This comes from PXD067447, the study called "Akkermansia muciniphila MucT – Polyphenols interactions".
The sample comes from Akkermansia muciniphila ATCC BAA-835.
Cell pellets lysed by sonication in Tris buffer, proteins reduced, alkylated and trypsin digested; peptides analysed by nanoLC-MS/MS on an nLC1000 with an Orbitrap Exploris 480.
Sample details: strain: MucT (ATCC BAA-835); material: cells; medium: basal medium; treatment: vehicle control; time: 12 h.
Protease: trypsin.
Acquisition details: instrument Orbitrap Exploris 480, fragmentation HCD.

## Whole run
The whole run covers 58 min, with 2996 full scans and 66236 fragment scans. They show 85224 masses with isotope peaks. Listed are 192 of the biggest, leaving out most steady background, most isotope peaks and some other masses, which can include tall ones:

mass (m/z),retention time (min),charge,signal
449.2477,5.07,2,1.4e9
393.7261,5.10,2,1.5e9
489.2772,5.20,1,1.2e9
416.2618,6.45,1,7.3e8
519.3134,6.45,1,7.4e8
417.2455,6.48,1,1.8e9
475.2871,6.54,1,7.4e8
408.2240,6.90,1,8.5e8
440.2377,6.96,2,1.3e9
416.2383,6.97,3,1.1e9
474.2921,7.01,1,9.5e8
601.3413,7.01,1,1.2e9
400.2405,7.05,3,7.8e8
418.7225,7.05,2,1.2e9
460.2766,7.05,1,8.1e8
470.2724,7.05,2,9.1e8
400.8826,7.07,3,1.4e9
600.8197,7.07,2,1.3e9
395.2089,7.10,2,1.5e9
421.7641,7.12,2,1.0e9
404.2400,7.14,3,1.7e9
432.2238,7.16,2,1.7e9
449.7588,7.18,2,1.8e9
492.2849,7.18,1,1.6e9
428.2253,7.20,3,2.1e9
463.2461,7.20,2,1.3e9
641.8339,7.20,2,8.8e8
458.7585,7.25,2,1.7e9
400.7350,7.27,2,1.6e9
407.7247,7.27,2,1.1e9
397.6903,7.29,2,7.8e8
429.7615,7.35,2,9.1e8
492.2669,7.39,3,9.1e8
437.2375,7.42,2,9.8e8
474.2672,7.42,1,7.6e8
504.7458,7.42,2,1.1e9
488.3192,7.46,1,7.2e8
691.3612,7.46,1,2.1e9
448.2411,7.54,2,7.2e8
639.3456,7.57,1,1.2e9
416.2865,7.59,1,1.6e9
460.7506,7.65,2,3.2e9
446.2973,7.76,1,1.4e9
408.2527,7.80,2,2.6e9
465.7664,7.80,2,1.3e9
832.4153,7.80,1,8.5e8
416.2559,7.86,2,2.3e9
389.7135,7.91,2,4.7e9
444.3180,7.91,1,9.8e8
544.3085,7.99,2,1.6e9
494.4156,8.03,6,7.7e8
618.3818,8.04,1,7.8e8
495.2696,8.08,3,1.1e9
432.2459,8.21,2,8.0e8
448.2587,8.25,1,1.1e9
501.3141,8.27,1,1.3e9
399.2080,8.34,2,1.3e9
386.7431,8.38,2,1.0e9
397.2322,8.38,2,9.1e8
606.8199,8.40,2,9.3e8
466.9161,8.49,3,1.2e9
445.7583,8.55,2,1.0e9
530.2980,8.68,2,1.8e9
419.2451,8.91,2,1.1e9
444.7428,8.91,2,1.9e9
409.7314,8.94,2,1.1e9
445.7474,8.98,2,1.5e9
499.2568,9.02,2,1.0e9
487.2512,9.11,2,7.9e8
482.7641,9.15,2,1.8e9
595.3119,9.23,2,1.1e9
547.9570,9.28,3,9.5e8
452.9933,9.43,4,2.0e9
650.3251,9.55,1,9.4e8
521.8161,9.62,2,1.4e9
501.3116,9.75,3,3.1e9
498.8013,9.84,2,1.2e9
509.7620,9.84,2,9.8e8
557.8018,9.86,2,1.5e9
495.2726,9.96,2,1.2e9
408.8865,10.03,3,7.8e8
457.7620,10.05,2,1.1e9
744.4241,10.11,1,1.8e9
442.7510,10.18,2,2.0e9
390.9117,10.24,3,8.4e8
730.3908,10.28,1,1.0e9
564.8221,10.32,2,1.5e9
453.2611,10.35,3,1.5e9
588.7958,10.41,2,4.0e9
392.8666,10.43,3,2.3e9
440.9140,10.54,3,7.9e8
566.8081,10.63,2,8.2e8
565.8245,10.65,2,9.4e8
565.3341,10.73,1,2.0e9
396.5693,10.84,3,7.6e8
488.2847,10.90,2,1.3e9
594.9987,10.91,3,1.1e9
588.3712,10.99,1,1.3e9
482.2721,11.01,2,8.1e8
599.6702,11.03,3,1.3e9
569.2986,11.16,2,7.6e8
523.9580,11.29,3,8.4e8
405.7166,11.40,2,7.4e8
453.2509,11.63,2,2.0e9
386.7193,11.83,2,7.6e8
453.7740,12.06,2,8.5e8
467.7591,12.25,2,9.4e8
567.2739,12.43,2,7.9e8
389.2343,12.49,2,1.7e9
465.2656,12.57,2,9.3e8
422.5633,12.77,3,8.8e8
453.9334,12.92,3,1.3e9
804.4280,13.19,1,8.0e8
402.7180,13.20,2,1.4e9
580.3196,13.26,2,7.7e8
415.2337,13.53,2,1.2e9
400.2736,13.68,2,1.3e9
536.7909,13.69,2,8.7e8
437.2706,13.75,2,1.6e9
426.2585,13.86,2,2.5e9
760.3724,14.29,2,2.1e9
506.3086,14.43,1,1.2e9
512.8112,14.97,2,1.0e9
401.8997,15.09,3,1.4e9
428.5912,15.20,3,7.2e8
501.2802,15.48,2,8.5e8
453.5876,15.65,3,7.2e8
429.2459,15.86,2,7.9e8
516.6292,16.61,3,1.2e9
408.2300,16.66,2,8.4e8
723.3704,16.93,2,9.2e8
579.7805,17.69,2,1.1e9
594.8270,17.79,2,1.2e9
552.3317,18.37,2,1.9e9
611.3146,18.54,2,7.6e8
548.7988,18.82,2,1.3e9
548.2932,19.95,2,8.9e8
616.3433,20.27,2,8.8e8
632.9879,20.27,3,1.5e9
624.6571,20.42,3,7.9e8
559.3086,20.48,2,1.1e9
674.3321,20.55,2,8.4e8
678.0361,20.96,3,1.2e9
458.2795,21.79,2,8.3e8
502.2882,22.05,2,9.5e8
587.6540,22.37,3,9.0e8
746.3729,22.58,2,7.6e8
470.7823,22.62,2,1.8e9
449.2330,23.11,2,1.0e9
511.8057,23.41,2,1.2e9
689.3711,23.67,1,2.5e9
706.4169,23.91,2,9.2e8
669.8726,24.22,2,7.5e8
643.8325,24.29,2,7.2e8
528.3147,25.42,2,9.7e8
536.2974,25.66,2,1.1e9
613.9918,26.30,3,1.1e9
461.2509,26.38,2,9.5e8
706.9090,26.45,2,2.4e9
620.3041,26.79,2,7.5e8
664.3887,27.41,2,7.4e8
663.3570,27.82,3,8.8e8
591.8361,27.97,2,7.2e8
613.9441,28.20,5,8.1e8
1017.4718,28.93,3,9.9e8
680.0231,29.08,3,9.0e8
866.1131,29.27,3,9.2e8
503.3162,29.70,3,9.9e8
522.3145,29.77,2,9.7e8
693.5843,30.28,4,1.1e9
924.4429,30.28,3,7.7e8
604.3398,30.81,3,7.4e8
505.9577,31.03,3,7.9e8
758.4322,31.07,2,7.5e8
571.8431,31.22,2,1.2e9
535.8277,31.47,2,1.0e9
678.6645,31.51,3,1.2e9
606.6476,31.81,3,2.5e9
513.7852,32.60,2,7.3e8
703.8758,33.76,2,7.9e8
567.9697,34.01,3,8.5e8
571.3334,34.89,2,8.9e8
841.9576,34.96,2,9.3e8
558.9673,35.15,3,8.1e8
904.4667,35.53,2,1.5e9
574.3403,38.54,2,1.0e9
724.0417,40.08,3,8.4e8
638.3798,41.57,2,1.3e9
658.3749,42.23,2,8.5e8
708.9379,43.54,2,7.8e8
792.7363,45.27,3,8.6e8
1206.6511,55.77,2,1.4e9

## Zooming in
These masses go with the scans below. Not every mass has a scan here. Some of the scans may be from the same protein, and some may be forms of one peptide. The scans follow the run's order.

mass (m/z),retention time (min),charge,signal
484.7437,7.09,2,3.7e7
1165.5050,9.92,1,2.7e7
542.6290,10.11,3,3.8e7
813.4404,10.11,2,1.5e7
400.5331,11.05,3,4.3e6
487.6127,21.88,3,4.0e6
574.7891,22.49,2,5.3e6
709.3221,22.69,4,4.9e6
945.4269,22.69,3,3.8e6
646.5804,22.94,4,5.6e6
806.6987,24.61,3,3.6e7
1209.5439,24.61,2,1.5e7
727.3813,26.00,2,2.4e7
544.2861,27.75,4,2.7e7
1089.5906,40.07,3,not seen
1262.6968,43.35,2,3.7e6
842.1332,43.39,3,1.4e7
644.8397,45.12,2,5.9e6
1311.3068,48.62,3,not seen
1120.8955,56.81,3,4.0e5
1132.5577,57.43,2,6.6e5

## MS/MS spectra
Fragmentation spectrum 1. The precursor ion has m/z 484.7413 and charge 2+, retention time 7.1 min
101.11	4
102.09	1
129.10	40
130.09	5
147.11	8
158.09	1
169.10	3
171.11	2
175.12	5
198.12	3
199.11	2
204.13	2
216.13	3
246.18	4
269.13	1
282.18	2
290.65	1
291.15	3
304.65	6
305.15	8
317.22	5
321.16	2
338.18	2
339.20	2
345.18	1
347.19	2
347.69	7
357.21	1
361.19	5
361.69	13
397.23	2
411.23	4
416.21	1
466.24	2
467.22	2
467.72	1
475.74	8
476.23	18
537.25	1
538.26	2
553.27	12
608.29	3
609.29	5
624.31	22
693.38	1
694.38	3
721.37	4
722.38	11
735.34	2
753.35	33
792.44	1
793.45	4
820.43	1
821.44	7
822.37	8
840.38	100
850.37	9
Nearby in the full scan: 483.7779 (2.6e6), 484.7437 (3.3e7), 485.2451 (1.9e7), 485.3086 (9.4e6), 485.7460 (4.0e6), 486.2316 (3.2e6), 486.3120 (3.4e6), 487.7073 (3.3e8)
Marked peaks: 175.12: y(1) +R, 338.18: y(2) +Y, 466.24: y(3) +Q, 553.27: y(4) +S, 624.31: y(5) +A, 753.35: y(6) +E, 840.38: y(7) +S, 216.13: b(2) +KS, 345.18: b(3) +E, 416.21: b(4) +A, 158.09: y(1)-NH3, 321.16: y(2)-NH3, 735.34: y(6)-H2O, 822.37: y(7)-H2O, 198.12: b(2)-H2O, 199.11: b(2)-NH3, 101.11: a(1), 475.74: precursor-H2O^2+, 476.23: precursor-NH3^2+
Ranked matches:
* KSEASQYR, probability 90%
Source protein: Tetratricopeptide TPR_2 repeat protein (Amuc_1240, B2URI0)

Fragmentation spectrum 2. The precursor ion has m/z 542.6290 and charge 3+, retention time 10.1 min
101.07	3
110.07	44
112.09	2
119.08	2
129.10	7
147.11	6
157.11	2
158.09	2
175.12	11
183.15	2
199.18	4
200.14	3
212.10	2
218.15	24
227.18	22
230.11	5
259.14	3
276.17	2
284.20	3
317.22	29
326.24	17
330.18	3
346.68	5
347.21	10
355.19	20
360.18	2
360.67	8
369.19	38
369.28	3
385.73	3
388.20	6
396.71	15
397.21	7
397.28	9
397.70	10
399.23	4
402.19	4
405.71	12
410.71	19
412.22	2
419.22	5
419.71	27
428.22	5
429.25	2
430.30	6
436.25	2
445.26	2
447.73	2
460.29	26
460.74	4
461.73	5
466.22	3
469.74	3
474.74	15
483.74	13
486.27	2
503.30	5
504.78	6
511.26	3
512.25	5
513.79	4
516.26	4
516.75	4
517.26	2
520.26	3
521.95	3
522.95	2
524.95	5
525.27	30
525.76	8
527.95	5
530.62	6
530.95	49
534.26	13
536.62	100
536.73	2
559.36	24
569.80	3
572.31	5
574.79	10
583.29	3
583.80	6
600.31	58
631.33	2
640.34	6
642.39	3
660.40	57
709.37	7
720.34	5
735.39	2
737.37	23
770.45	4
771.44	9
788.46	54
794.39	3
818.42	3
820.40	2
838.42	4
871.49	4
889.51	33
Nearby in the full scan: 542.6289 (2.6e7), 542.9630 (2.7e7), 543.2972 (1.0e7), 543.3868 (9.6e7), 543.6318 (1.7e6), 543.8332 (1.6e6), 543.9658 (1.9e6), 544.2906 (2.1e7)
Marked peaks: 175.12: y(1) +R, 276.17: y(2) +T, 347.21: y(3) +A, 460.29: y(4) +L, 559.36: y(5) +V, 660.40: y(6) +T, 788.46: y(7) +Q, 889.51: y(8) +T, 445.26: y(8)^2+, 513.79: y(9)^2+ +H, 735.39: y(13)^2+, 399.23: b(3) +RIE, 486.27: b(4) +S, 600.31: b(5) +N, 737.37: b(6) +H, 369.19: b(6)^2+, 838.42: b(7) +T, 419.71: b(7)^2+, 483.74: b(8)^2+ +Q, 534.26: b(9)^2+ +T, 583.80: b(10)^2+ +V, 640.34: b(11)^2+ +L, 157.11: y(1)-H2O, 158.09: y(1)-NH3, 259.14: y(2)-NH3, 330.18: y(3)-NH3, 642.39: y(6)-H2O, 770.45: y(7)-H2O, 771.44: y(7)-NH3, 385.73: y(7)-H2O^2+, 871.49: y(8)-H2O, 436.25: y(8)-H2O^2+, 504.78: y(9)-H2O^2+, 583.29: b(5)-NH3, 720.34: b(6)-NH3, 360.18: b(6)-H2O^2+, 360.67: b(6)-NH3^2+, 410.71: b(7)-H2O^2+, 474.74: b(8)-H2O^2+, 525.27: b(9)-H2O^2+, 525.76: b(9)-NH3^2+, 574.79: b(10)-H2O^2+, 631.33: b(11)-H2O^2+, 572.31: a(5), 709.37: a(6), 536.62: precursor-H2O^3+, 212.10: internal TQ-H2O, 230.11: internal TQ, 284.20: internal VLA, 101.07: immonium Q, 110.07: immonium H, 112.09: immonium R-NH3
Ranked matches:
* RIESNHTQTVLATR, probability 99%
Source protein: non-specific serine/threonine protein kinase (Amuc_1421, B2UKX1)

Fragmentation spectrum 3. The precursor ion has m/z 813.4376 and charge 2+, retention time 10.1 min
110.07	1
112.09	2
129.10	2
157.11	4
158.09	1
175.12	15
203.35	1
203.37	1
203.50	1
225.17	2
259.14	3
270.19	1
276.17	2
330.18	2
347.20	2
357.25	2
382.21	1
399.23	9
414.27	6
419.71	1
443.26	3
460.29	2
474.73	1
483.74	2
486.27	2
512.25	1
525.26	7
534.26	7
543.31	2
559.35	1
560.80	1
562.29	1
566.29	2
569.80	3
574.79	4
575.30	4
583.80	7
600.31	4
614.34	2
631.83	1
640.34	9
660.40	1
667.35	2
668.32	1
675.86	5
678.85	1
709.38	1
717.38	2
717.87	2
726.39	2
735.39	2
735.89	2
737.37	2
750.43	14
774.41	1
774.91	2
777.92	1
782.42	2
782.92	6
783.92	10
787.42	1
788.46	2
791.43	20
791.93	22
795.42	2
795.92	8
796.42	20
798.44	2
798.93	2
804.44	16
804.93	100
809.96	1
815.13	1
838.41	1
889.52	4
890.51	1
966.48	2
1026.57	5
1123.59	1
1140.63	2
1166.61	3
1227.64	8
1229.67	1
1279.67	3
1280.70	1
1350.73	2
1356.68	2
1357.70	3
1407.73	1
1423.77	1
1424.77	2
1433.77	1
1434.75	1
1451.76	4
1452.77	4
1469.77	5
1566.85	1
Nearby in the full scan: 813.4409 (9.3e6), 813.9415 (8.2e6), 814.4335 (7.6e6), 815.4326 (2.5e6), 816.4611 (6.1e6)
The same neutral mass as scan 2, at another charge and at about the same time. Shared peaks include that scan's y(2), y(3), y(4), y(5), y(6), y(7), y(8) and y(13)^2+.
Marked peaks: 175.12: y(1) +R, 276.17: y(2) +T, 347.20: y(3) +A, 460.29: y(4) +L, 559.35: y(5) +V, 660.40: y(6) +T, 788.46: y(7) +Q, 889.52: y(8) +T, 1026.57: y(9) +H, 1227.64: y(11) +SN, 1356.68: y(12) +E, 678.85: y(12)^2+, 1469.77: y(13) +I, 735.39: y(13)^2+, 270.19: b(2) +RI, 399.23: b(3) +E, 486.27: b(4) +S, 600.31: b(5) +N, 737.37: b(6) +H, 838.41: b(7) +T, 419.71: b(7)^2+, 966.48: b(8) +Q, 483.74: b(8)^2+, 534.26: b(9)^2+ +T, 583.80: b(10)^2+ +V, 1279.67: b(11) +L, 640.34: b(11)^2+, 675.86: b(12)^2+ +A, 1451.76: b(13) +T, 726.39: b(13)^2+, 157.11: y(1)-H2O, 158.09: y(1)-NH3, 259.14: y(2)-NH3, 330.18: y(3)-NH3, 443.26: y(4)-NH3, 1123.59: y(10)-NH3, 562.29: y(10)-NH3^2+, 382.21: b(3)-NH3, 474.73: b(8)-H2O^2+, 525.26: b(9)-H2O^2+, 574.79: b(10)-H2O^2+, 631.83: b(11)-NH3^2+, 667.35: b(12)-NH3^2+, 717.38: b(13)-H2O^2+, 717.87: b(13)-NH3^2+, 709.38: a(6), 1423.77: a(13), 804.44: precursor-H2O^2+, 804.93: precursor-NH3^2+, 110.07: immonium H, 112.09: immonium R-NH3, 735.89: y(13)^2+ isotope, 1424.77: a(13) isotope, 1452.77: b(13) isotope
Ranked matches:
* RIESNHTQTVLATR, probability 99%
Source protein: non-specific serine/threonine protein kinase (Amuc_1421, B2UKX1)

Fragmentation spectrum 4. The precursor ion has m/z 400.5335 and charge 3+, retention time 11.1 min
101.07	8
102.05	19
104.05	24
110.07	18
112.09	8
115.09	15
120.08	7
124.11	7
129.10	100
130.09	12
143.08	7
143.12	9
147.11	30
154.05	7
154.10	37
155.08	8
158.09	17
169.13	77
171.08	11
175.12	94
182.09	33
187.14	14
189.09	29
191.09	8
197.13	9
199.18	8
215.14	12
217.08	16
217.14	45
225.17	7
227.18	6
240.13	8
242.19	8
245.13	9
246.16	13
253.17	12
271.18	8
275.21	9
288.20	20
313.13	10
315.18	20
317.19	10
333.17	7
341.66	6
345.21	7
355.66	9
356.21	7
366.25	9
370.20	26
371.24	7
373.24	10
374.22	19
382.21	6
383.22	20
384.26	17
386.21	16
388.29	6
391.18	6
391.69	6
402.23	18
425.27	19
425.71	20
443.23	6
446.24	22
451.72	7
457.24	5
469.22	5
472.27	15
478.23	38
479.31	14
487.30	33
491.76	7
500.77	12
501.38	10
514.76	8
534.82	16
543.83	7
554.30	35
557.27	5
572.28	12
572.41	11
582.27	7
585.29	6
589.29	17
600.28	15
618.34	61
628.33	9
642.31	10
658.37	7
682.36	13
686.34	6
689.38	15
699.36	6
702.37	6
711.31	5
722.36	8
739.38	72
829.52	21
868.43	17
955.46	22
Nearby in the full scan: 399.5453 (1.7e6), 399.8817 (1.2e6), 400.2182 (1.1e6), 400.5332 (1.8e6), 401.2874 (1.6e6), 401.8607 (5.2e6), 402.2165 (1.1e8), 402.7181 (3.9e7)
Marked peaks: 175.12: y(1) +R, 288.20: y(2) +L, 425.27: y(3) +H, 554.30: y(4) +E, 682.36: y(5) +Q, 739.38: y(6) +G, 370.20: y(6)^2+, 868.43: y(7) +E, 955.46: y(8) +S, 478.23: y(8)^2+, 245.13: b(2) +LM, 158.09: y(1)-NH3, 271.18: y(2)-NH3, 333.17: y(5)-NH3^2+, 722.36: y(6)-NH3, 425.71: y(7)-H2O^2+, 469.22: y(8)-H2O^2+, 217.14: a(2), 101.07: immonium Q, 102.05: immonium E, 104.05: immonium M, 110.07: immonium H, 112.09: immonium R-NH3
Ranked matches:
* LMSEGQEHLR, probability 50%
* IMSEGQEHLR, probability 50%
These differ only by I and L, which have the same mass.
Source protein: non-specific serine/threonine protein kinase (Amuc_1421, B2UKX1)
Probable second peptide in the scan: IEKADAALLKK, charge 3, m/z 400.58; its peaks: 147.11: y(1), 275.21: y(2), 388.29: y(3), 501.38: y(4), 628.33: b(6), 699.36: b(7), 829.52: y(8)

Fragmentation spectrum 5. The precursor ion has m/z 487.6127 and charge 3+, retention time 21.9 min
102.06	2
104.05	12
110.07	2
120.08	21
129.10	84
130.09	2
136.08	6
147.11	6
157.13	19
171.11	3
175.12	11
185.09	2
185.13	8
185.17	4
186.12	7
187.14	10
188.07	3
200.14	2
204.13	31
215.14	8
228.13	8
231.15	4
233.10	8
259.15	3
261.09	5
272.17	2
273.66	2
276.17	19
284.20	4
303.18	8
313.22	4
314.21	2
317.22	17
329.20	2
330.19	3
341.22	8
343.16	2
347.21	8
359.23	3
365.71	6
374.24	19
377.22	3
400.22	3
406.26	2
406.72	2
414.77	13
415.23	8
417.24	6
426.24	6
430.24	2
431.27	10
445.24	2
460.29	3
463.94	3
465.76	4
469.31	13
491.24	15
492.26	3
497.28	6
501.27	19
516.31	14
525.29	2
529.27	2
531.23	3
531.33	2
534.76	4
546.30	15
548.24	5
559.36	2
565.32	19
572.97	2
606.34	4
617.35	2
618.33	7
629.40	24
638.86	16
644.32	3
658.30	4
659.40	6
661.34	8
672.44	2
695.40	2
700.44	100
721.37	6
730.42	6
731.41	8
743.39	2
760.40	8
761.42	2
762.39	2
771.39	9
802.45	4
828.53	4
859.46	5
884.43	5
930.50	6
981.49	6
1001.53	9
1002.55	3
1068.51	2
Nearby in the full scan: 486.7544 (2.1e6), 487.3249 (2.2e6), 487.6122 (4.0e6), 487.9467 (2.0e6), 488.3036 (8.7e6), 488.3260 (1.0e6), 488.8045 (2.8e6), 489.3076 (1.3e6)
Marked peaks: 175.12: y(1) +R, 303.18: y(3) +AG, 431.27: y(4) +K, 546.30: y(5) +D, 273.66: y(5)^2+, 330.19: y(6)^2+ +L, 730.42: y(7) +A, 365.71: y(7)^2+, 859.46: y(8) +E, 430.24: y(8)^2+, 930.50: y(9) +A, 465.76: y(9)^2+, 1001.53: y(10) +A, 501.27: y(10)^2+, 565.32: y(11)^2+ +K, 377.22: y(11)^3+, 638.86: y(12)^2+ +F, 426.24: y(12)^3+, 695.40: y(13)^2+ +L, 463.94: y(13)^3+, 185.13: b(2) +AL, 460.29: b(4) +FK, 531.33: b(5) +A, 731.41: b(7) +AE, 802.45: b(8) +A, 529.27: y(5)-NH3, 492.26: y(10)-H2O^2+, 606.34: b(12)-H2O^2+, 157.13: a(2), 343.16: internal AAEA, 102.06: immonium E, 120.08: immonium F
Ranked matches:
* ALFKAAEALDKAGR, probability 99%
Source protein: Tetratricopeptide TPR_2 repeat protein (Amuc_1240, B2URI0)
Probable second peptide in the scan: FKALVLER, charge 2, m/z 488.30; its peaks: 276.17: b(2), 347.21: b(3), 417.24: y(3), 516.31: y(4), 559.36: b(5), 629.40: y(5), 672.44: b(6), 700.44: y(6), 828.53: y(7)

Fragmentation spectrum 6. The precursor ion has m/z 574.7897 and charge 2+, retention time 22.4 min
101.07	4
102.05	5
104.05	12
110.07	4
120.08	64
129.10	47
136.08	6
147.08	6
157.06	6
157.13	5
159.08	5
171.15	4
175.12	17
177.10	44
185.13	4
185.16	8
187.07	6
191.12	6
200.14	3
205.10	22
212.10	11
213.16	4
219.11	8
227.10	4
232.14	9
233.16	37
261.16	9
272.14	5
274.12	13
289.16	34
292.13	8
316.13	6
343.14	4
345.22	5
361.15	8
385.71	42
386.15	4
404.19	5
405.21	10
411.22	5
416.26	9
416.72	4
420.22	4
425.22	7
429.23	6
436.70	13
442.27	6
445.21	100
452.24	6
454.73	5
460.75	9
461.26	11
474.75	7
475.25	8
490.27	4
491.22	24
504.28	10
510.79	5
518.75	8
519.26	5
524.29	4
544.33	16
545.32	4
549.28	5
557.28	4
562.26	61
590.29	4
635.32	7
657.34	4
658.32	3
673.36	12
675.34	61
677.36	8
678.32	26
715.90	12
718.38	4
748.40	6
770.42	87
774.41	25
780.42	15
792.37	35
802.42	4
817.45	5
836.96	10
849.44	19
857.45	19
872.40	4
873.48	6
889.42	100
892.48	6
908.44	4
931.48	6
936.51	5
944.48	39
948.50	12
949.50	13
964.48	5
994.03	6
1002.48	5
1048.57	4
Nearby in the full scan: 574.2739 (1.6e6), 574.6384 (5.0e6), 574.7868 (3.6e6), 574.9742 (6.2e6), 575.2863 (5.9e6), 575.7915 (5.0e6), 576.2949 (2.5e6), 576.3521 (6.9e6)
Marked peaks: 175.12: y(1) +R, 232.14: y(2) +G, 345.22: y(3) +L, 416.26: y(4) +A, 544.33: y(5) +Q, 673.36: y(6) +E, 770.42: y(7) +P, 385.71: y(7)^2+, 857.45: y(8) +S, 429.23: y(8)^2+, 944.48: y(9) +S, 205.10: b(2) +GF, 292.13: b(3) +S, 420.22: y(8)-H2O^2+, 274.12: b(3)-H2O, 361.15: b(4)-H2O, 177.10: a(2), 101.07: immonium Q, 102.05: immonium E, 120.08: immonium F
Ranked matches:
* GFSSPEQALGR, probability 99%
Source protein: non-specific serine/threonine protein kinase (Amuc_1421, B2UKX1)
Probable second peptide in the scan: MKKNEFAVVLASDNR, charge 3, m/z 574.64; its peaks: 289.16: y(2), 404.19: y(3), 491.22: y(4), 562.26: y(5), 675.34: y(6), 774.41: y(7), 873.48: y(8), 948.50: b(8)

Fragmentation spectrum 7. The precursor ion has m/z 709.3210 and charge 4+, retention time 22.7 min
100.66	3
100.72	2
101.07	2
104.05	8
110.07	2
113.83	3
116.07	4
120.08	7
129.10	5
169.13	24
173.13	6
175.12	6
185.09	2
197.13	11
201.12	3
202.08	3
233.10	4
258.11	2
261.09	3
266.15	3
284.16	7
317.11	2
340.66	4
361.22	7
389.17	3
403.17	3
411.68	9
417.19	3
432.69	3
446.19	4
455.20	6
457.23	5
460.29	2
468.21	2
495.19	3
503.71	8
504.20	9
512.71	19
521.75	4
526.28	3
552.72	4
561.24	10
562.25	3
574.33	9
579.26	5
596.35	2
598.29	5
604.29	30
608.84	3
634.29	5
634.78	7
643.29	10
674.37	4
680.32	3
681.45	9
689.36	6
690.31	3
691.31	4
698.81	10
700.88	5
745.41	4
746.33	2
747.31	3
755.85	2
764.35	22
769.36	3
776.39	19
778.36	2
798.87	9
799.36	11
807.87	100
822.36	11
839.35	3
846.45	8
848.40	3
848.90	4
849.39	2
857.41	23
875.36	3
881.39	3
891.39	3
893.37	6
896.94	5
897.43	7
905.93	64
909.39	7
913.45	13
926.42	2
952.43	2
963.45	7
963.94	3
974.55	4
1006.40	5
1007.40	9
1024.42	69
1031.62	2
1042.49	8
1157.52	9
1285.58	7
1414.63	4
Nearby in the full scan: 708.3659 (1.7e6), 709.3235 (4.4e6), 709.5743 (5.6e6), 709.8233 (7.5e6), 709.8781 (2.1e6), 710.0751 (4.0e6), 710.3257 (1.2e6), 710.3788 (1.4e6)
Marked peaks: 175.12: y(1) +R, 361.22: y(3) +SV, 460.29: y(4) +V, 574.33: y(5) +N, 689.36: y(6) +D, 776.39: y(7) +S, 913.45: y(8) +H, 457.23: y(8)^2+, 1042.49: y(9) +E, 521.75: y(9)^2+, 1157.52: y(10) +D, 579.26: y(10)^2+, 1285.58: y(11) +Q, 643.29: y(11)^2+, 1414.63: y(12) +E, 764.35: y(13)^2+ +L, 807.87: y(14)^2+ +S, 857.41: y(15)^2+ +V, 905.93: y(16)^2+ +P, 604.29: y(16)^3+, 963.45: y(17)^2+ +D, 261.09: b(2) +ME, 417.19: b(3) +R, 561.24: b(5) +SG, 822.36: b(7) +FN, 411.68: b(7)^2+, 909.39: b(8) +S, 455.20: b(8)^2+, 1024.42: b(9) +D, 512.71: b(9)^2+, 634.29: y(11)-H2O^2+, 634.78: y(11)-NH3^2+, 698.81: y(12)-H2O^2+, 755.85: y(13)-NH3^2+, 798.87: y(14)-H2O^2+, 799.36: y(14)-NH3^2+, 848.40: y(15)-H2O^2+, 896.94: y(16)-H2O^2+, 897.43: y(16)-NH3^2+, 690.31: b(6)-H2O, 403.17: b(7)-NH3^2+, 446.19: b(8)-H2O^2+, 1006.40: b(9)-H2O, 503.71: b(9)-H2O^2+, 504.20: b(9)-NH3^2+, 552.72: b(10)-NH3^2+, 233.10: a(2), 881.39: a(8), 169.13: internal PV-CO, 173.13: internal SL-CO, 197.13: internal PV, 201.12: internal SL, 202.08: internal NS, 258.11: internal EQ, 266.15: internal PVS-H2O, 284.16: internal PVS, 317.11: internal NSD, 526.28: internal PVSLE, 101.07: immonium Q, 104.05: immonium M, 110.07: immonium H, 120.08: immonium F, 848.90: y(15)-H2O^2+ isotope
Ranked matches:
* MERSGFNSDPVSLEQDEHSDNVSVR, probability 99%
Source protein: non-specific serine/threonine protein kinase (Amuc_1421, B2UKX1)

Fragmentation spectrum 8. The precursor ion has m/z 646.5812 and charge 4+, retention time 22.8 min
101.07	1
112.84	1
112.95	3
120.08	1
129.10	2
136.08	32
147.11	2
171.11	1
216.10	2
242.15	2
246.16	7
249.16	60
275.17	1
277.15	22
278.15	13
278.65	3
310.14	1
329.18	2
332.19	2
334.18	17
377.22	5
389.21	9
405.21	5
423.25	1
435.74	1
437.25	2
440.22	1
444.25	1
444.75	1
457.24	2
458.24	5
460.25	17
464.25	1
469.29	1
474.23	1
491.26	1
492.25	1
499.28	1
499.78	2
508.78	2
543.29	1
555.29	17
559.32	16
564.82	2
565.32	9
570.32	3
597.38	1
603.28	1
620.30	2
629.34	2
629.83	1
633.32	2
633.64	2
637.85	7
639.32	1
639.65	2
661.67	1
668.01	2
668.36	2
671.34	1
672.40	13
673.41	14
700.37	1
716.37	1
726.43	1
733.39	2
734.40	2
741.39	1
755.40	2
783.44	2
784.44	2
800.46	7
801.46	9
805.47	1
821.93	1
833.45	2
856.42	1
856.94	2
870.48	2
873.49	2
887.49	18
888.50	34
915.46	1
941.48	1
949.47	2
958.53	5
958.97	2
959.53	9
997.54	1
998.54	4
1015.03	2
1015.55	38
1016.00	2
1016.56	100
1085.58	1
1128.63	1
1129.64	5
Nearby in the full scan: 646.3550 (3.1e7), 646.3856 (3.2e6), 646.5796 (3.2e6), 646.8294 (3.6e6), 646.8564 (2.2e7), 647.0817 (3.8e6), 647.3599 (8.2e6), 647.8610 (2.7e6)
Marked peaks: 246.16: y(2) +AR, 458.24: y(4) +PD, 555.29: y(5) +P, 278.15: y(5)^2+, 755.40: y(7) +SL, 941.48: y(9) +GE, 469.29: b(4), 597.38: b(5) +K, 726.43: b(6) +E, 873.49: b(7) +F, 437.25: b(7)^2+, 1085.58: b(9) +PD, 543.29: b(9)^2+, 700.37: b(11)^2+ +WK, 821.93: b(13)^2+ +QD, 639.32: b(16)^3+ +GES, 1015.03: b(17)^2+ +L, 440.22: y(4)-H2O, 949.47: b(16)-H2O^2+, 101.07: immonium Q, 120.08: immonium F, 639.65: b(16)^3+ isotope
Ranked matches:
* ARLQKEFPDWKQDGESLPPDAR, probability 90%
Source protein: Tetratricopeptide TPR_2 repeat protein (Amuc_1240, B2URI0)
Probable second peptide in the scan: YLGASQLVAGGGAK, charge 2, m/z 646.36; its peaks: 147.11: y(1), 275.17: y(3), 277.15: b(2), 332.19: y(4), 334.18: b(3), 389.21: y(5), 405.21: b(4), 460.25: y(6), 492.25: b(5), 559.32: y(7), 620.30: b(6), 672.40: y(8), 733.39: b(7), 800.46: y(9), 887.49: y(10), 958.53: y(11), 1015.55: y(12), 1128.63: y(13)

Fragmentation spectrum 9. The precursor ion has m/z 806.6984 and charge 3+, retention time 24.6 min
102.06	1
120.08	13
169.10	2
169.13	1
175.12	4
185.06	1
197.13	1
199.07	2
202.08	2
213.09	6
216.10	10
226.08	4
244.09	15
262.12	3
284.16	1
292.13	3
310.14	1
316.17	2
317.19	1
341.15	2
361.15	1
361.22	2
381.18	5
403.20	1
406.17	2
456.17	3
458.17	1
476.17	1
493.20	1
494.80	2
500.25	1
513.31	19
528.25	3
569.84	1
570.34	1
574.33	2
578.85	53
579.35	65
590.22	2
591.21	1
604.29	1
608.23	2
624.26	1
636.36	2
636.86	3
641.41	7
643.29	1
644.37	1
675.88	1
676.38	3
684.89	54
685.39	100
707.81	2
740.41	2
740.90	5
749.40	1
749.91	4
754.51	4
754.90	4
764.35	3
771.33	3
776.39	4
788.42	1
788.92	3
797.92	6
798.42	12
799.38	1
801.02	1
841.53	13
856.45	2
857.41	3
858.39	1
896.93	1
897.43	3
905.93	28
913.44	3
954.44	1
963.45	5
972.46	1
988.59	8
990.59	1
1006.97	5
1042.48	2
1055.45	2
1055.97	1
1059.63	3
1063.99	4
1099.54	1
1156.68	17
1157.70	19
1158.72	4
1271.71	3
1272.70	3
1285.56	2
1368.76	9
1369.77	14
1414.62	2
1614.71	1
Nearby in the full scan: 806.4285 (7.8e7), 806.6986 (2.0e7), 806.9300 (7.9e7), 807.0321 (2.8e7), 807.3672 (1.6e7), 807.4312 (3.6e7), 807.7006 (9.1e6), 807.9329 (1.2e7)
Against scan 7, this peptide measures about 416.18 Da lighter. The peaks in common include scan 7's y(9), y(11), y(11)^2+, y(12), y(13)^2+, y(15)^2+, y(16)^2+ and y(17)^2+. Moved by the same mass: scan 7's b(7) to 406.17 (b(4) here), b(8) to 493.20 (b(5) here), b(9) to 608.23 (b(6) here).
Marked peaks: 175.12: y(1) +R, 361.22: y(3) +SV, 574.33: y(5) +NV, 776.39: y(7) +SD, 913.44: y(8) +H, 1042.48: y(9) +E, 1285.56: y(11) +QD, 643.29: y(11)^2+, 1414.62: y(12) +E, 707.81: y(12)^2+, 764.35: y(13)^2+ +L, 1614.71: y(14) +S, 857.41: y(15)^2+ +V, 905.93: y(16)^2+ +P, 963.45: y(17)^2+ +D, 1006.97: y(18)^2+ +S, 1063.99: y(19)^2+ +N, 292.13: b(3) +SGF, 406.17: b(4) +N, 493.20: b(5) +S, 608.23: b(6) +D, 896.93: y(16)-H2O^2+, 897.43: y(16)-NH3^2+, 954.44: y(17)-H2O^2+, 1055.45: y(19)-NH3^2+, 476.17: b(5)-NH3, 590.22: b(6)-H2O, 591.21: b(6)-NH3, 801.02: precursor-NH3^3+, 102.06: immonium E, 120.08: immonium F
Ranked matches:
* SGFNSDPVSLEQDEHSDNVSVR, probability 99%
Source protein: non-specific serine/threonine protein kinase (Amuc_1421, B2UKX1)
Probable second peptide in the scan: NEPDPAFSLKPVAAR, charge 2, m/z 806.43; its peaks: 244.09: b(2), 317.19: y(3), 341.15: b(3), 456.17: b(4), 513.31: y(5), 624.26: b(6), 641.41: y(6), 771.33: b(7), 841.53: y(8), 988.59: y(9), 1059.63: y(10), 1099.54: b(10), 1156.68: y(11), 1271.71: y(12), 1368.76: y(13)

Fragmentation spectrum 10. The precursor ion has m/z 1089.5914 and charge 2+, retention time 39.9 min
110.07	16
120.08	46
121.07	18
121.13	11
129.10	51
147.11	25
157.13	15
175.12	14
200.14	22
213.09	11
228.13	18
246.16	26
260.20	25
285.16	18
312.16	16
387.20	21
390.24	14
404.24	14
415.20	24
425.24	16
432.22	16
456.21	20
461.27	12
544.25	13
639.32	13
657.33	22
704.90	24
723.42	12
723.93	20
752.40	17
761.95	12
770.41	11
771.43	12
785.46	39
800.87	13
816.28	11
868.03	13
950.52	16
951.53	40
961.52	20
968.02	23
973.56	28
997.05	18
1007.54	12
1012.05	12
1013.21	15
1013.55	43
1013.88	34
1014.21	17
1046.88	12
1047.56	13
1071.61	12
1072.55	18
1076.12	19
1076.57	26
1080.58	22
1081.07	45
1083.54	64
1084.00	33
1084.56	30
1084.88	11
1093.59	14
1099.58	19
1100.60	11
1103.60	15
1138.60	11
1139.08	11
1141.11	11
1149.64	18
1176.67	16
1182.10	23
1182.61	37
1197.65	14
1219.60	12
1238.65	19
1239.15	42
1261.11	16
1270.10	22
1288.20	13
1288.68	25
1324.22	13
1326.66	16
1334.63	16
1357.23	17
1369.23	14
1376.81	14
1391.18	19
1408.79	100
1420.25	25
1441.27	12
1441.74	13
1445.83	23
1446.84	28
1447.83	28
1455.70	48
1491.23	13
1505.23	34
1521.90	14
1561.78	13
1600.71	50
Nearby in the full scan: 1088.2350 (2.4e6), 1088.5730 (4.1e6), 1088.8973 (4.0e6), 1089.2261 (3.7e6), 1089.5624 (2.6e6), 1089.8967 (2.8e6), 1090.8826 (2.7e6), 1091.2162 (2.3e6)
Marked peaks: 175.12: y(1) +R, 246.16: y(2) +A, 432.22: y(4) +AD, 950.52: y(9), 1176.67: y(11) +LL, 1447.83: y(14) +ASI, 415.20: y(4)-NH3, 1080.58: precursor-H2O^2+, 1081.07: precursor-NH3^2+
Ranked matches:
* ADGMLDKASILLGLGKYADAR, probability 90%
Source protein: Tetratricopeptide TPR_2 repeat protein (Amuc_1240, B2URI0)

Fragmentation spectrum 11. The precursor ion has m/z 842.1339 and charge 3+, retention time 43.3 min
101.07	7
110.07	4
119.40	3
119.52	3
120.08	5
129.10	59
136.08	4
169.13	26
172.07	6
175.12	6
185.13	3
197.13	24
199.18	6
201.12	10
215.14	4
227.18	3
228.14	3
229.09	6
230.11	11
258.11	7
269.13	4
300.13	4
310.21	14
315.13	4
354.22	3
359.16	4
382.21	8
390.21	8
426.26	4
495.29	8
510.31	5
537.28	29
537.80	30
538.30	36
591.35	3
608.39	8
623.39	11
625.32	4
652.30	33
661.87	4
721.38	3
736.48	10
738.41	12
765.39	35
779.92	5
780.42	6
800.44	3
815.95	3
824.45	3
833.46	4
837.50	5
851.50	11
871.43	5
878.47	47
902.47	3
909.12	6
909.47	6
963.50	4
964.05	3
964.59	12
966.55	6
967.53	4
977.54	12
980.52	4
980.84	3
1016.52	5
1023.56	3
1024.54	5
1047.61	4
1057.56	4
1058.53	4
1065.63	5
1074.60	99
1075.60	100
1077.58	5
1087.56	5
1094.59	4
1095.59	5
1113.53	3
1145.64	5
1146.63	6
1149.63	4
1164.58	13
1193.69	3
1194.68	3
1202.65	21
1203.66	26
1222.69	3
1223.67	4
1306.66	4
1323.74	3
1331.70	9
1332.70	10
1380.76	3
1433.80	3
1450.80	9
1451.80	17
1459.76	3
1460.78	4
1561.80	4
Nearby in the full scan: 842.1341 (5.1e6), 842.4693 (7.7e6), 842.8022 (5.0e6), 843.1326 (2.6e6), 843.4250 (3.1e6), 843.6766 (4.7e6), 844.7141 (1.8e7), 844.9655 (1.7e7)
Marked peaks: 175.12: y(1) +R, 390.21: y(4) +GAS, 537.28: y(5) +F, 652.30: y(6) +D, 765.39: y(7) +I, 878.47: y(8) +L, 977.54: y(9) +V, 1074.60: y(10) +P, 537.80: y(10)^2+, 1145.64: y(11) +A, 1202.65: y(12) +G, 1331.70: y(13) +E, 1459.76: y(14) +Q, 625.32: b(6), 738.41: b(7) +I, 851.50: b(8) +L, 426.26: b(8)^2+, 964.59: b(9) +L, 1065.63: b(10) +T, 1193.69: b(11) +Q, 661.87: b(12)^2+ +E, 1450.80: b(14) +GA, 1057.56: y(10)-NH3, 1075.60: y(21)-H2O^2+, 721.38: b(7)-NH3, 1047.61: b(10)-H2O, 201.12: a(2), 169.13: internal PV-CO, 172.07: internal GN, 197.13: internal PV, 199.18: internal IL-CO, 215.14: internal LT, 227.18: internal IL, 228.14: internal NI, 230.11: internal TQ, 258.11: internal QE, 269.13: internal PGN, 310.21: internal PVL, 315.13: internal QEG, 359.16: internal TQE, 382.21: internal PGNI, 495.29: internal PGNIL, 101.07: immonium Q, 120.08: immonium F, 538.30: y(10)^2+ isotope, 1203.66: y(12) isotope, 1332.70: y(13) isotope, 1460.78: y(14) isotope
Ranked matches:
* DIKPGNILLTQEGAPVLIDFGASR, probability 99%
Source protein: non-specific serine/threonine protein kinase (Amuc_1421, B2UKX1)

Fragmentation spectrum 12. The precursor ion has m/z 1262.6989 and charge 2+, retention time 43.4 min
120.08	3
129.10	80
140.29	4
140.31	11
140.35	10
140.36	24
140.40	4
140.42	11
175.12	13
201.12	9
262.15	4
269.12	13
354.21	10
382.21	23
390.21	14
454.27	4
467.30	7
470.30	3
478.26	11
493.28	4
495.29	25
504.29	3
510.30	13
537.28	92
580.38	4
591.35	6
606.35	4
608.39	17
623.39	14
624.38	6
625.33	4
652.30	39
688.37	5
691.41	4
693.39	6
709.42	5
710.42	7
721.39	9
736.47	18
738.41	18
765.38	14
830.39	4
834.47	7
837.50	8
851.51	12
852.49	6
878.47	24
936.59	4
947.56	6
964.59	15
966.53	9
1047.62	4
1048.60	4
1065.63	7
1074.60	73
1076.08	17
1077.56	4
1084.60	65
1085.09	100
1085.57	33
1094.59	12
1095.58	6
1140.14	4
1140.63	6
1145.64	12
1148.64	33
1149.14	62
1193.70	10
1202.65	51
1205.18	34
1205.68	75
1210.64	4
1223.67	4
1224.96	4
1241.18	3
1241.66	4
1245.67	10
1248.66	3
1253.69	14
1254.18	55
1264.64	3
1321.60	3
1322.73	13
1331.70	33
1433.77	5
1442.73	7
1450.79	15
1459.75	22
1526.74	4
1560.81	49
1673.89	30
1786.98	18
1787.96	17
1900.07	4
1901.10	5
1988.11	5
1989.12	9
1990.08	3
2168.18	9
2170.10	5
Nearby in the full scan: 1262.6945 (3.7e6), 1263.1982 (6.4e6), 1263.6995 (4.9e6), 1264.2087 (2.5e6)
Same neutral mass as scan 11, in a different charge state and at about the same time. Shared peaks include scan 11's y(6), y(7), y(8), y(10), y(11), y(12), y(13) and y(14).
Marked peaks: 175.12: y(1) +R, 262.15: y(2) +S, 390.21: y(4) +GA, 537.28: y(5) +F, 652.30: y(6) +D, 765.38: y(7) +I, 878.47: y(8) +L, 1074.60: y(10) +PV, 1145.64: y(11) +A, 1202.65: y(12) +G, 1331.70: y(13) +E, 1459.75: y(14) +Q, 1560.81: y(15) +T, 1673.89: y(16) +L, 1786.98: y(17) +L, 1900.07: y(18) +I, 2168.18: y(21) +PGN, 1084.60: y(21)^2+, 1148.64: y(22)^2+ +K, 1205.18: y(23)^2+ +I, 454.27: b(4), 625.33: b(6) +GN, 738.41: b(7) +I, 851.51: b(8) +L, 964.59: b(9) +L, 1065.63: b(10) +T, 1193.70: b(11) +Q, 1322.73: b(12) +E, 1450.79: b(14) +GA, 1988.11: b(19), 1442.73: y(14)-NH3, 1076.08: y(21)-NH3^2+, 1140.14: y(22)-NH3^2+, 493.28: b(5)-H2O, 721.39: b(7)-NH3, 834.47: b(8)-NH3, 947.56: b(9)-NH3, 1047.62: b(10)-H2O, 1048.60: b(10)-NH3, 1433.77: b(14)-NH3, 201.12: a(2), 710.42: a(7), 936.59: a(9), 1253.69: precursor-H2O^2+, 1254.18: precursor-NH3^2+, 269.12: internal PGN, 382.21: internal PGNI, 495.29: internal PGNIL, 120.08: immonium F, 1140.63: y(22)-NH3^2+ isotope, 1149.14: y(22)^2+ isotope, 1205.68: y(23)^2+ isotope, 1989.12: b(19) isotope
Ranked matches:
* DIKPGNILLTQEGAPVLIDFGASR, probability 99%
Source protein: non-specific serine/threonine protein kinase (Amuc_1421, B2UKX1)

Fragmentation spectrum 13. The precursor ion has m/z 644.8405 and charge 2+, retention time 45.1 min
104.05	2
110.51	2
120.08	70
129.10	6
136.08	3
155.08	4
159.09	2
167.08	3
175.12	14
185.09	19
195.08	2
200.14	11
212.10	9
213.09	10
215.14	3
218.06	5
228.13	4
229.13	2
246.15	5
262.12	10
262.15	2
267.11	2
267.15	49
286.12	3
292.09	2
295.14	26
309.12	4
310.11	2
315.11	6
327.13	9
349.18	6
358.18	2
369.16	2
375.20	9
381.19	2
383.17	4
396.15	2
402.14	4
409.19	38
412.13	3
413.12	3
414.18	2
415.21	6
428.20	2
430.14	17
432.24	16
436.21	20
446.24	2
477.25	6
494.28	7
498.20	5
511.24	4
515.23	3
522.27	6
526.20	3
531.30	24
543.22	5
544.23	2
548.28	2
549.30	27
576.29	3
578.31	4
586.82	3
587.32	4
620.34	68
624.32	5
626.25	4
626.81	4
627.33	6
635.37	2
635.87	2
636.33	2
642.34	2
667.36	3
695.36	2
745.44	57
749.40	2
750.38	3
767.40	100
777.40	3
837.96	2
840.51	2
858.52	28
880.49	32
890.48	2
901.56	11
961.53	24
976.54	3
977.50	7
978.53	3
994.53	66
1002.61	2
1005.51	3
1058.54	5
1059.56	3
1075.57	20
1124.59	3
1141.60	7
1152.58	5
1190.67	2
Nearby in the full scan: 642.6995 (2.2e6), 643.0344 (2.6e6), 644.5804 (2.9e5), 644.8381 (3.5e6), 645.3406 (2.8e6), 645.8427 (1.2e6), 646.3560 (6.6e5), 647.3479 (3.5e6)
Marked peaks: 175.12: y(1) +R, 262.15: y(2) +S, 349.18: y(3) +S, 436.21: y(4) +S, 549.30: y(5) +L, 620.34: y(6) +A, 767.40: y(7) +F, 880.49: y(8) +L, 994.53: y(9) +N, 1141.60: y(10) +F, 295.14: b(2) +FF, 409.19: b(3) +N, 522.27: b(4) +L, 750.38: y(7)-NH3, 375.20: y(7)-H2O^2+, 432.24: y(8)-NH3^2+, 977.50: y(9)-NH3, 267.15: a(2), 381.19: a(3), 200.14: internal NL-CO, 228.13: internal NL, 262.12: internal FN, 446.24: internal NLFA, 120.08: immonium F
Ranked matches:
* FFNLFALSSSR, probability 99%
Source protein: non-specific serine/threonine protein kinase (Amuc_1421, B2UKX1)

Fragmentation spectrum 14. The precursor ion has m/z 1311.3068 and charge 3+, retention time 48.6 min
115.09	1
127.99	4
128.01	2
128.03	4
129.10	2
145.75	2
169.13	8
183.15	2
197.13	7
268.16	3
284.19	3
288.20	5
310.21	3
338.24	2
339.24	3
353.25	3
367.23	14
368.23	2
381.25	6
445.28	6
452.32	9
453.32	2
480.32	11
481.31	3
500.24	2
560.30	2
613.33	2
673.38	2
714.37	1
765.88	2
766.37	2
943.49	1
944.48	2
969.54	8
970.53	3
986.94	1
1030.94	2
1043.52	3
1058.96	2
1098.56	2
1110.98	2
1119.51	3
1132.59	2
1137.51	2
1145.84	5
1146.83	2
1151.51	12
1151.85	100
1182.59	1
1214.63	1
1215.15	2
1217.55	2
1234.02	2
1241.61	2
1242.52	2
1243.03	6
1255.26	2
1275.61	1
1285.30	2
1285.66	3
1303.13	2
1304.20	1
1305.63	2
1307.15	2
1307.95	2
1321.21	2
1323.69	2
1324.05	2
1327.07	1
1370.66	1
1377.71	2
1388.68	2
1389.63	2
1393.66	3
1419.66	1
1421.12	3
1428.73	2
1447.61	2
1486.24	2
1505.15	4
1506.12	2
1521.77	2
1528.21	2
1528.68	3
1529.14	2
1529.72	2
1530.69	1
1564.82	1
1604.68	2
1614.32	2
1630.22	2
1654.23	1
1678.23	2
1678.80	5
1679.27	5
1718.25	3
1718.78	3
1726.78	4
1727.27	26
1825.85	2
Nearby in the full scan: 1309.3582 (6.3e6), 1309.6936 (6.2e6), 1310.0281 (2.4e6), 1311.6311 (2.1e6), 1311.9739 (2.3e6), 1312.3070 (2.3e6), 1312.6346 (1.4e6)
Marked peaks: nothing assigned
Ranked matches: no peptide assigned

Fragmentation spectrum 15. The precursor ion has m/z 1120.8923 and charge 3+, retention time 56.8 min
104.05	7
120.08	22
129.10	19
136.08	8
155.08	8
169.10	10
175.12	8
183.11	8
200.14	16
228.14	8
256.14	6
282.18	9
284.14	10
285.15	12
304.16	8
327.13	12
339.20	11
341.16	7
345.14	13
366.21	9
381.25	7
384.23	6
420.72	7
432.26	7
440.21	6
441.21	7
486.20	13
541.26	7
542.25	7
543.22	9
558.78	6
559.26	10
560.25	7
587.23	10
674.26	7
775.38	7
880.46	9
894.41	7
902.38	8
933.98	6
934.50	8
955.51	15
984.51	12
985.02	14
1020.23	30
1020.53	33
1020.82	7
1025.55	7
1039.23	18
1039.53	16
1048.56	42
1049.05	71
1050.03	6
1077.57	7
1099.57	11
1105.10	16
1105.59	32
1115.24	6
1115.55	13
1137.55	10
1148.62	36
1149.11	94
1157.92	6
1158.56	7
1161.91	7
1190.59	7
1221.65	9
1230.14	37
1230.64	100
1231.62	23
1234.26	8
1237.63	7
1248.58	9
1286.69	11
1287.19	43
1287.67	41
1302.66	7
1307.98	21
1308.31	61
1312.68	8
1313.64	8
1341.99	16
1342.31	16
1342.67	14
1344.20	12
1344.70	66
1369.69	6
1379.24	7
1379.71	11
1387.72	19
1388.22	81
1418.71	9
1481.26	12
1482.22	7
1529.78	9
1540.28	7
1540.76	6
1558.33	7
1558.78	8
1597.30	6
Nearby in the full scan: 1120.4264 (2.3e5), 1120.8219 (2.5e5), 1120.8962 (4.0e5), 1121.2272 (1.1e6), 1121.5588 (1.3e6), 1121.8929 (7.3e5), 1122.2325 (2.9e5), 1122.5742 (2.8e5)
Marked peaks: 175.12: y(1) +R, 304.16: y(2) +E, 420.72: y(7)^2+, 1115.55: y(10) +GFA, 933.98: y(16)^2+, 984.51: y(17)^2+ +T, 1048.56: y(19)^2+ +GA, 1105.10: y(20)^2+ +L, 1148.62: y(21)^2+ +S, 1230.14: y(22)^2+ +Y, 1286.69: y(23)^2+ +L, 1344.20: y(24)^2+ +D, 1387.72: y(25)^2+ +S, 587.23: b(5), 674.26: b(6) +S, 902.38: b(8) +DL, 1039.53: y(19)-H2O^2+, 1221.65: y(22)-NH3^2+, 104.05: immonium M, 120.08: immonium F, 136.08: immonium Y, 1105.59: y(20)^2+ isotope, 1230.64: y(22)^2+ isotope
Ranked matches:
* DMGPWSDLYSLGATFYSLLKGFAPPRGEER, probability 90%
Source protein: non-specific serine/threonine protein kinase (Amuc_1421, B2UKX1)

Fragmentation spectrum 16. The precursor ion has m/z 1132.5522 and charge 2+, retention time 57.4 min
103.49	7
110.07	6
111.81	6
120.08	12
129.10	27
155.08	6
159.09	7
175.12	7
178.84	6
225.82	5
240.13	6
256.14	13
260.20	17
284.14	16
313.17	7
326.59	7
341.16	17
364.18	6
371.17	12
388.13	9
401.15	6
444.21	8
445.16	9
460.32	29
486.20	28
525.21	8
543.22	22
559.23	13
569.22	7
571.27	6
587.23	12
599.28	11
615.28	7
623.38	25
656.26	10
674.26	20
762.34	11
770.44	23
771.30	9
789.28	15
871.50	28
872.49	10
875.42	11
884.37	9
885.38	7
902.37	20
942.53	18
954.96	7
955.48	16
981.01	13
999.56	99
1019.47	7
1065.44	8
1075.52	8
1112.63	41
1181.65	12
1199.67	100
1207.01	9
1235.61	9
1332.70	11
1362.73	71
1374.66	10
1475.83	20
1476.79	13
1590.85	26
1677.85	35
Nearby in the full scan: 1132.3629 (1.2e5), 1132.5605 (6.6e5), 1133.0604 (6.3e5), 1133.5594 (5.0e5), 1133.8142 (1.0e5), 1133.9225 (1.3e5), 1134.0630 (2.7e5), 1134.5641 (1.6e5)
Against scan 15, this peptide measures about 1096.57 Da lighter. Recurring here: that scan's b(5), b(6) and b(8).
Marked peaks: 260.20: y(2) +LK, 460.32: y(4) +SL, 623.38: y(5) +Y, 770.44: y(6) +F, 871.50: y(7) +T, 942.53: y(8) +A, 999.56: y(9) +G, 1112.63: y(10) +L, 1199.67: y(11) +S, 1362.73: y(12) +Y, 1475.83: y(13) +L, 1590.85: y(14) +D, 1677.85: y(15) +S, 981.01: y(17)^2+ +PW, 401.15: b(4), 587.23: b(5) +W, 674.26: b(6) +S, 789.28: b(7) +D, 902.37: b(8) +L, 1065.44: b(9) +Y, 129.10: y(1)-H2O, 1181.65: y(11)-H2O, 569.22: b(5)-H2O, 884.37: b(8)-H2O, 559.23: a(5), 155.08: internal GP, 256.14: internal PW-CO, 284.14: internal PW, 341.16: internal GPW, 371.17: internal PWS, 486.20: internal PWSD, 599.28: internal PWSDL, 120.08: immonium F, 159.09: immonium W
Ranked matches:
* DMGPWSDLYSLGATFYSLLK, probability 99%
Source protein: non-specific serine/threonine protein kinase (Amuc_1421, B2UKX1)

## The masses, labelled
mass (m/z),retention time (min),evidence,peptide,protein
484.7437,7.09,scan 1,KSEASQYR,Tetratricopeptide TPR_2 repeat protein (B2URI0)
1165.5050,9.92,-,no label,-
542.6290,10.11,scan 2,RIESNHTQTVLATR,non-specific serine/threonine protein kinase (B2UKX1)
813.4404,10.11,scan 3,RIESNHTQTVLATR,non-specific serine/threonine protein kinase (B2UKX1)
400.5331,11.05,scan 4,LMSEGQEHLR (I or L uncertain),non-specific serine/threonine protein kinase (B2UKX1)
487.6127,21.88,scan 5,ALFKAAEALDKAGR,Tetratricopeptide TPR_2 repeat protein (B2URI0)
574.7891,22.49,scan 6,GFSSPEQALGR,non-specific serine/threonine protein kinase (B2UKX1)
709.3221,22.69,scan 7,MERSGFNSDPVSLEQDEHSDNVSVR,non-specific serine/threonine protein kinase (B2UKX1)
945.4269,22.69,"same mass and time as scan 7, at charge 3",MERSGFNSDPVSLEQDEHSDNVSVR,non-specific serine/threonine protein kinase (B2UKX1)
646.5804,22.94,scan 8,ARLQKEFPDWKQDGESLPPDAR,Tetratricopeptide TPR_2 repeat protein (B2URI0)
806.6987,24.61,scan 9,SGFNSDPVSLEQDEHSDNVSVR,non-specific serine/threonine protein kinase (B2UKX1)
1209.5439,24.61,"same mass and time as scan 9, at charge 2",SGFNSDPVSLEQDEHSDNVSVR,non-specific serine/threonine protein kinase (B2UKX1)
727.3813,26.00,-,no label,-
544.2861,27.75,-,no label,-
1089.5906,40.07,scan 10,ADGMLDKASILLGLGKYADAR,Tetratricopeptide TPR_2 repeat protein (B2URI0)
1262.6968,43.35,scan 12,DIKPGNILLTQEGAPVLIDFGASR,non-specific serine/threonine protein kinase (B2UKX1)
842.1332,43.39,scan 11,DIKPGNILLTQEGAPVLIDFGASR,non-specific serine/threonine protein kinase (B2UKX1)
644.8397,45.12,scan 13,FFNLFALSSSR,non-specific serine/threonine protein kinase (B2UKX1)
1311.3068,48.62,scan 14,no label,-
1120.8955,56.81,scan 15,DMGPWSDLYSLGATFYSLLKGFAPPRGEER,non-specific serine/threonine protein kinase (B2UKX1)
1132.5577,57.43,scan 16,DMGPWSDLYSLGATFYSLLK,non-specific serine/threonine protein kinase (B2UKX1)

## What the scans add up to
- Scans 1, 5, 8 and 10: 4 peptides of Tetratricopeptide TPR_2 repeat protein (Amuc_1240, B2URI0). These scans cover residues 675-695 and 752-795 of its 795 residues.
- Scans 2, 3, 4, 6, 7, 9, 11, 12, 13, 15 and 16: 9 peptides of non-specific serine/threonine protein kinase (Amuc_1421, B2UKX1). These scans cover residues 1-25, 201-249, 251-280 and 353-373 of its 871 residues.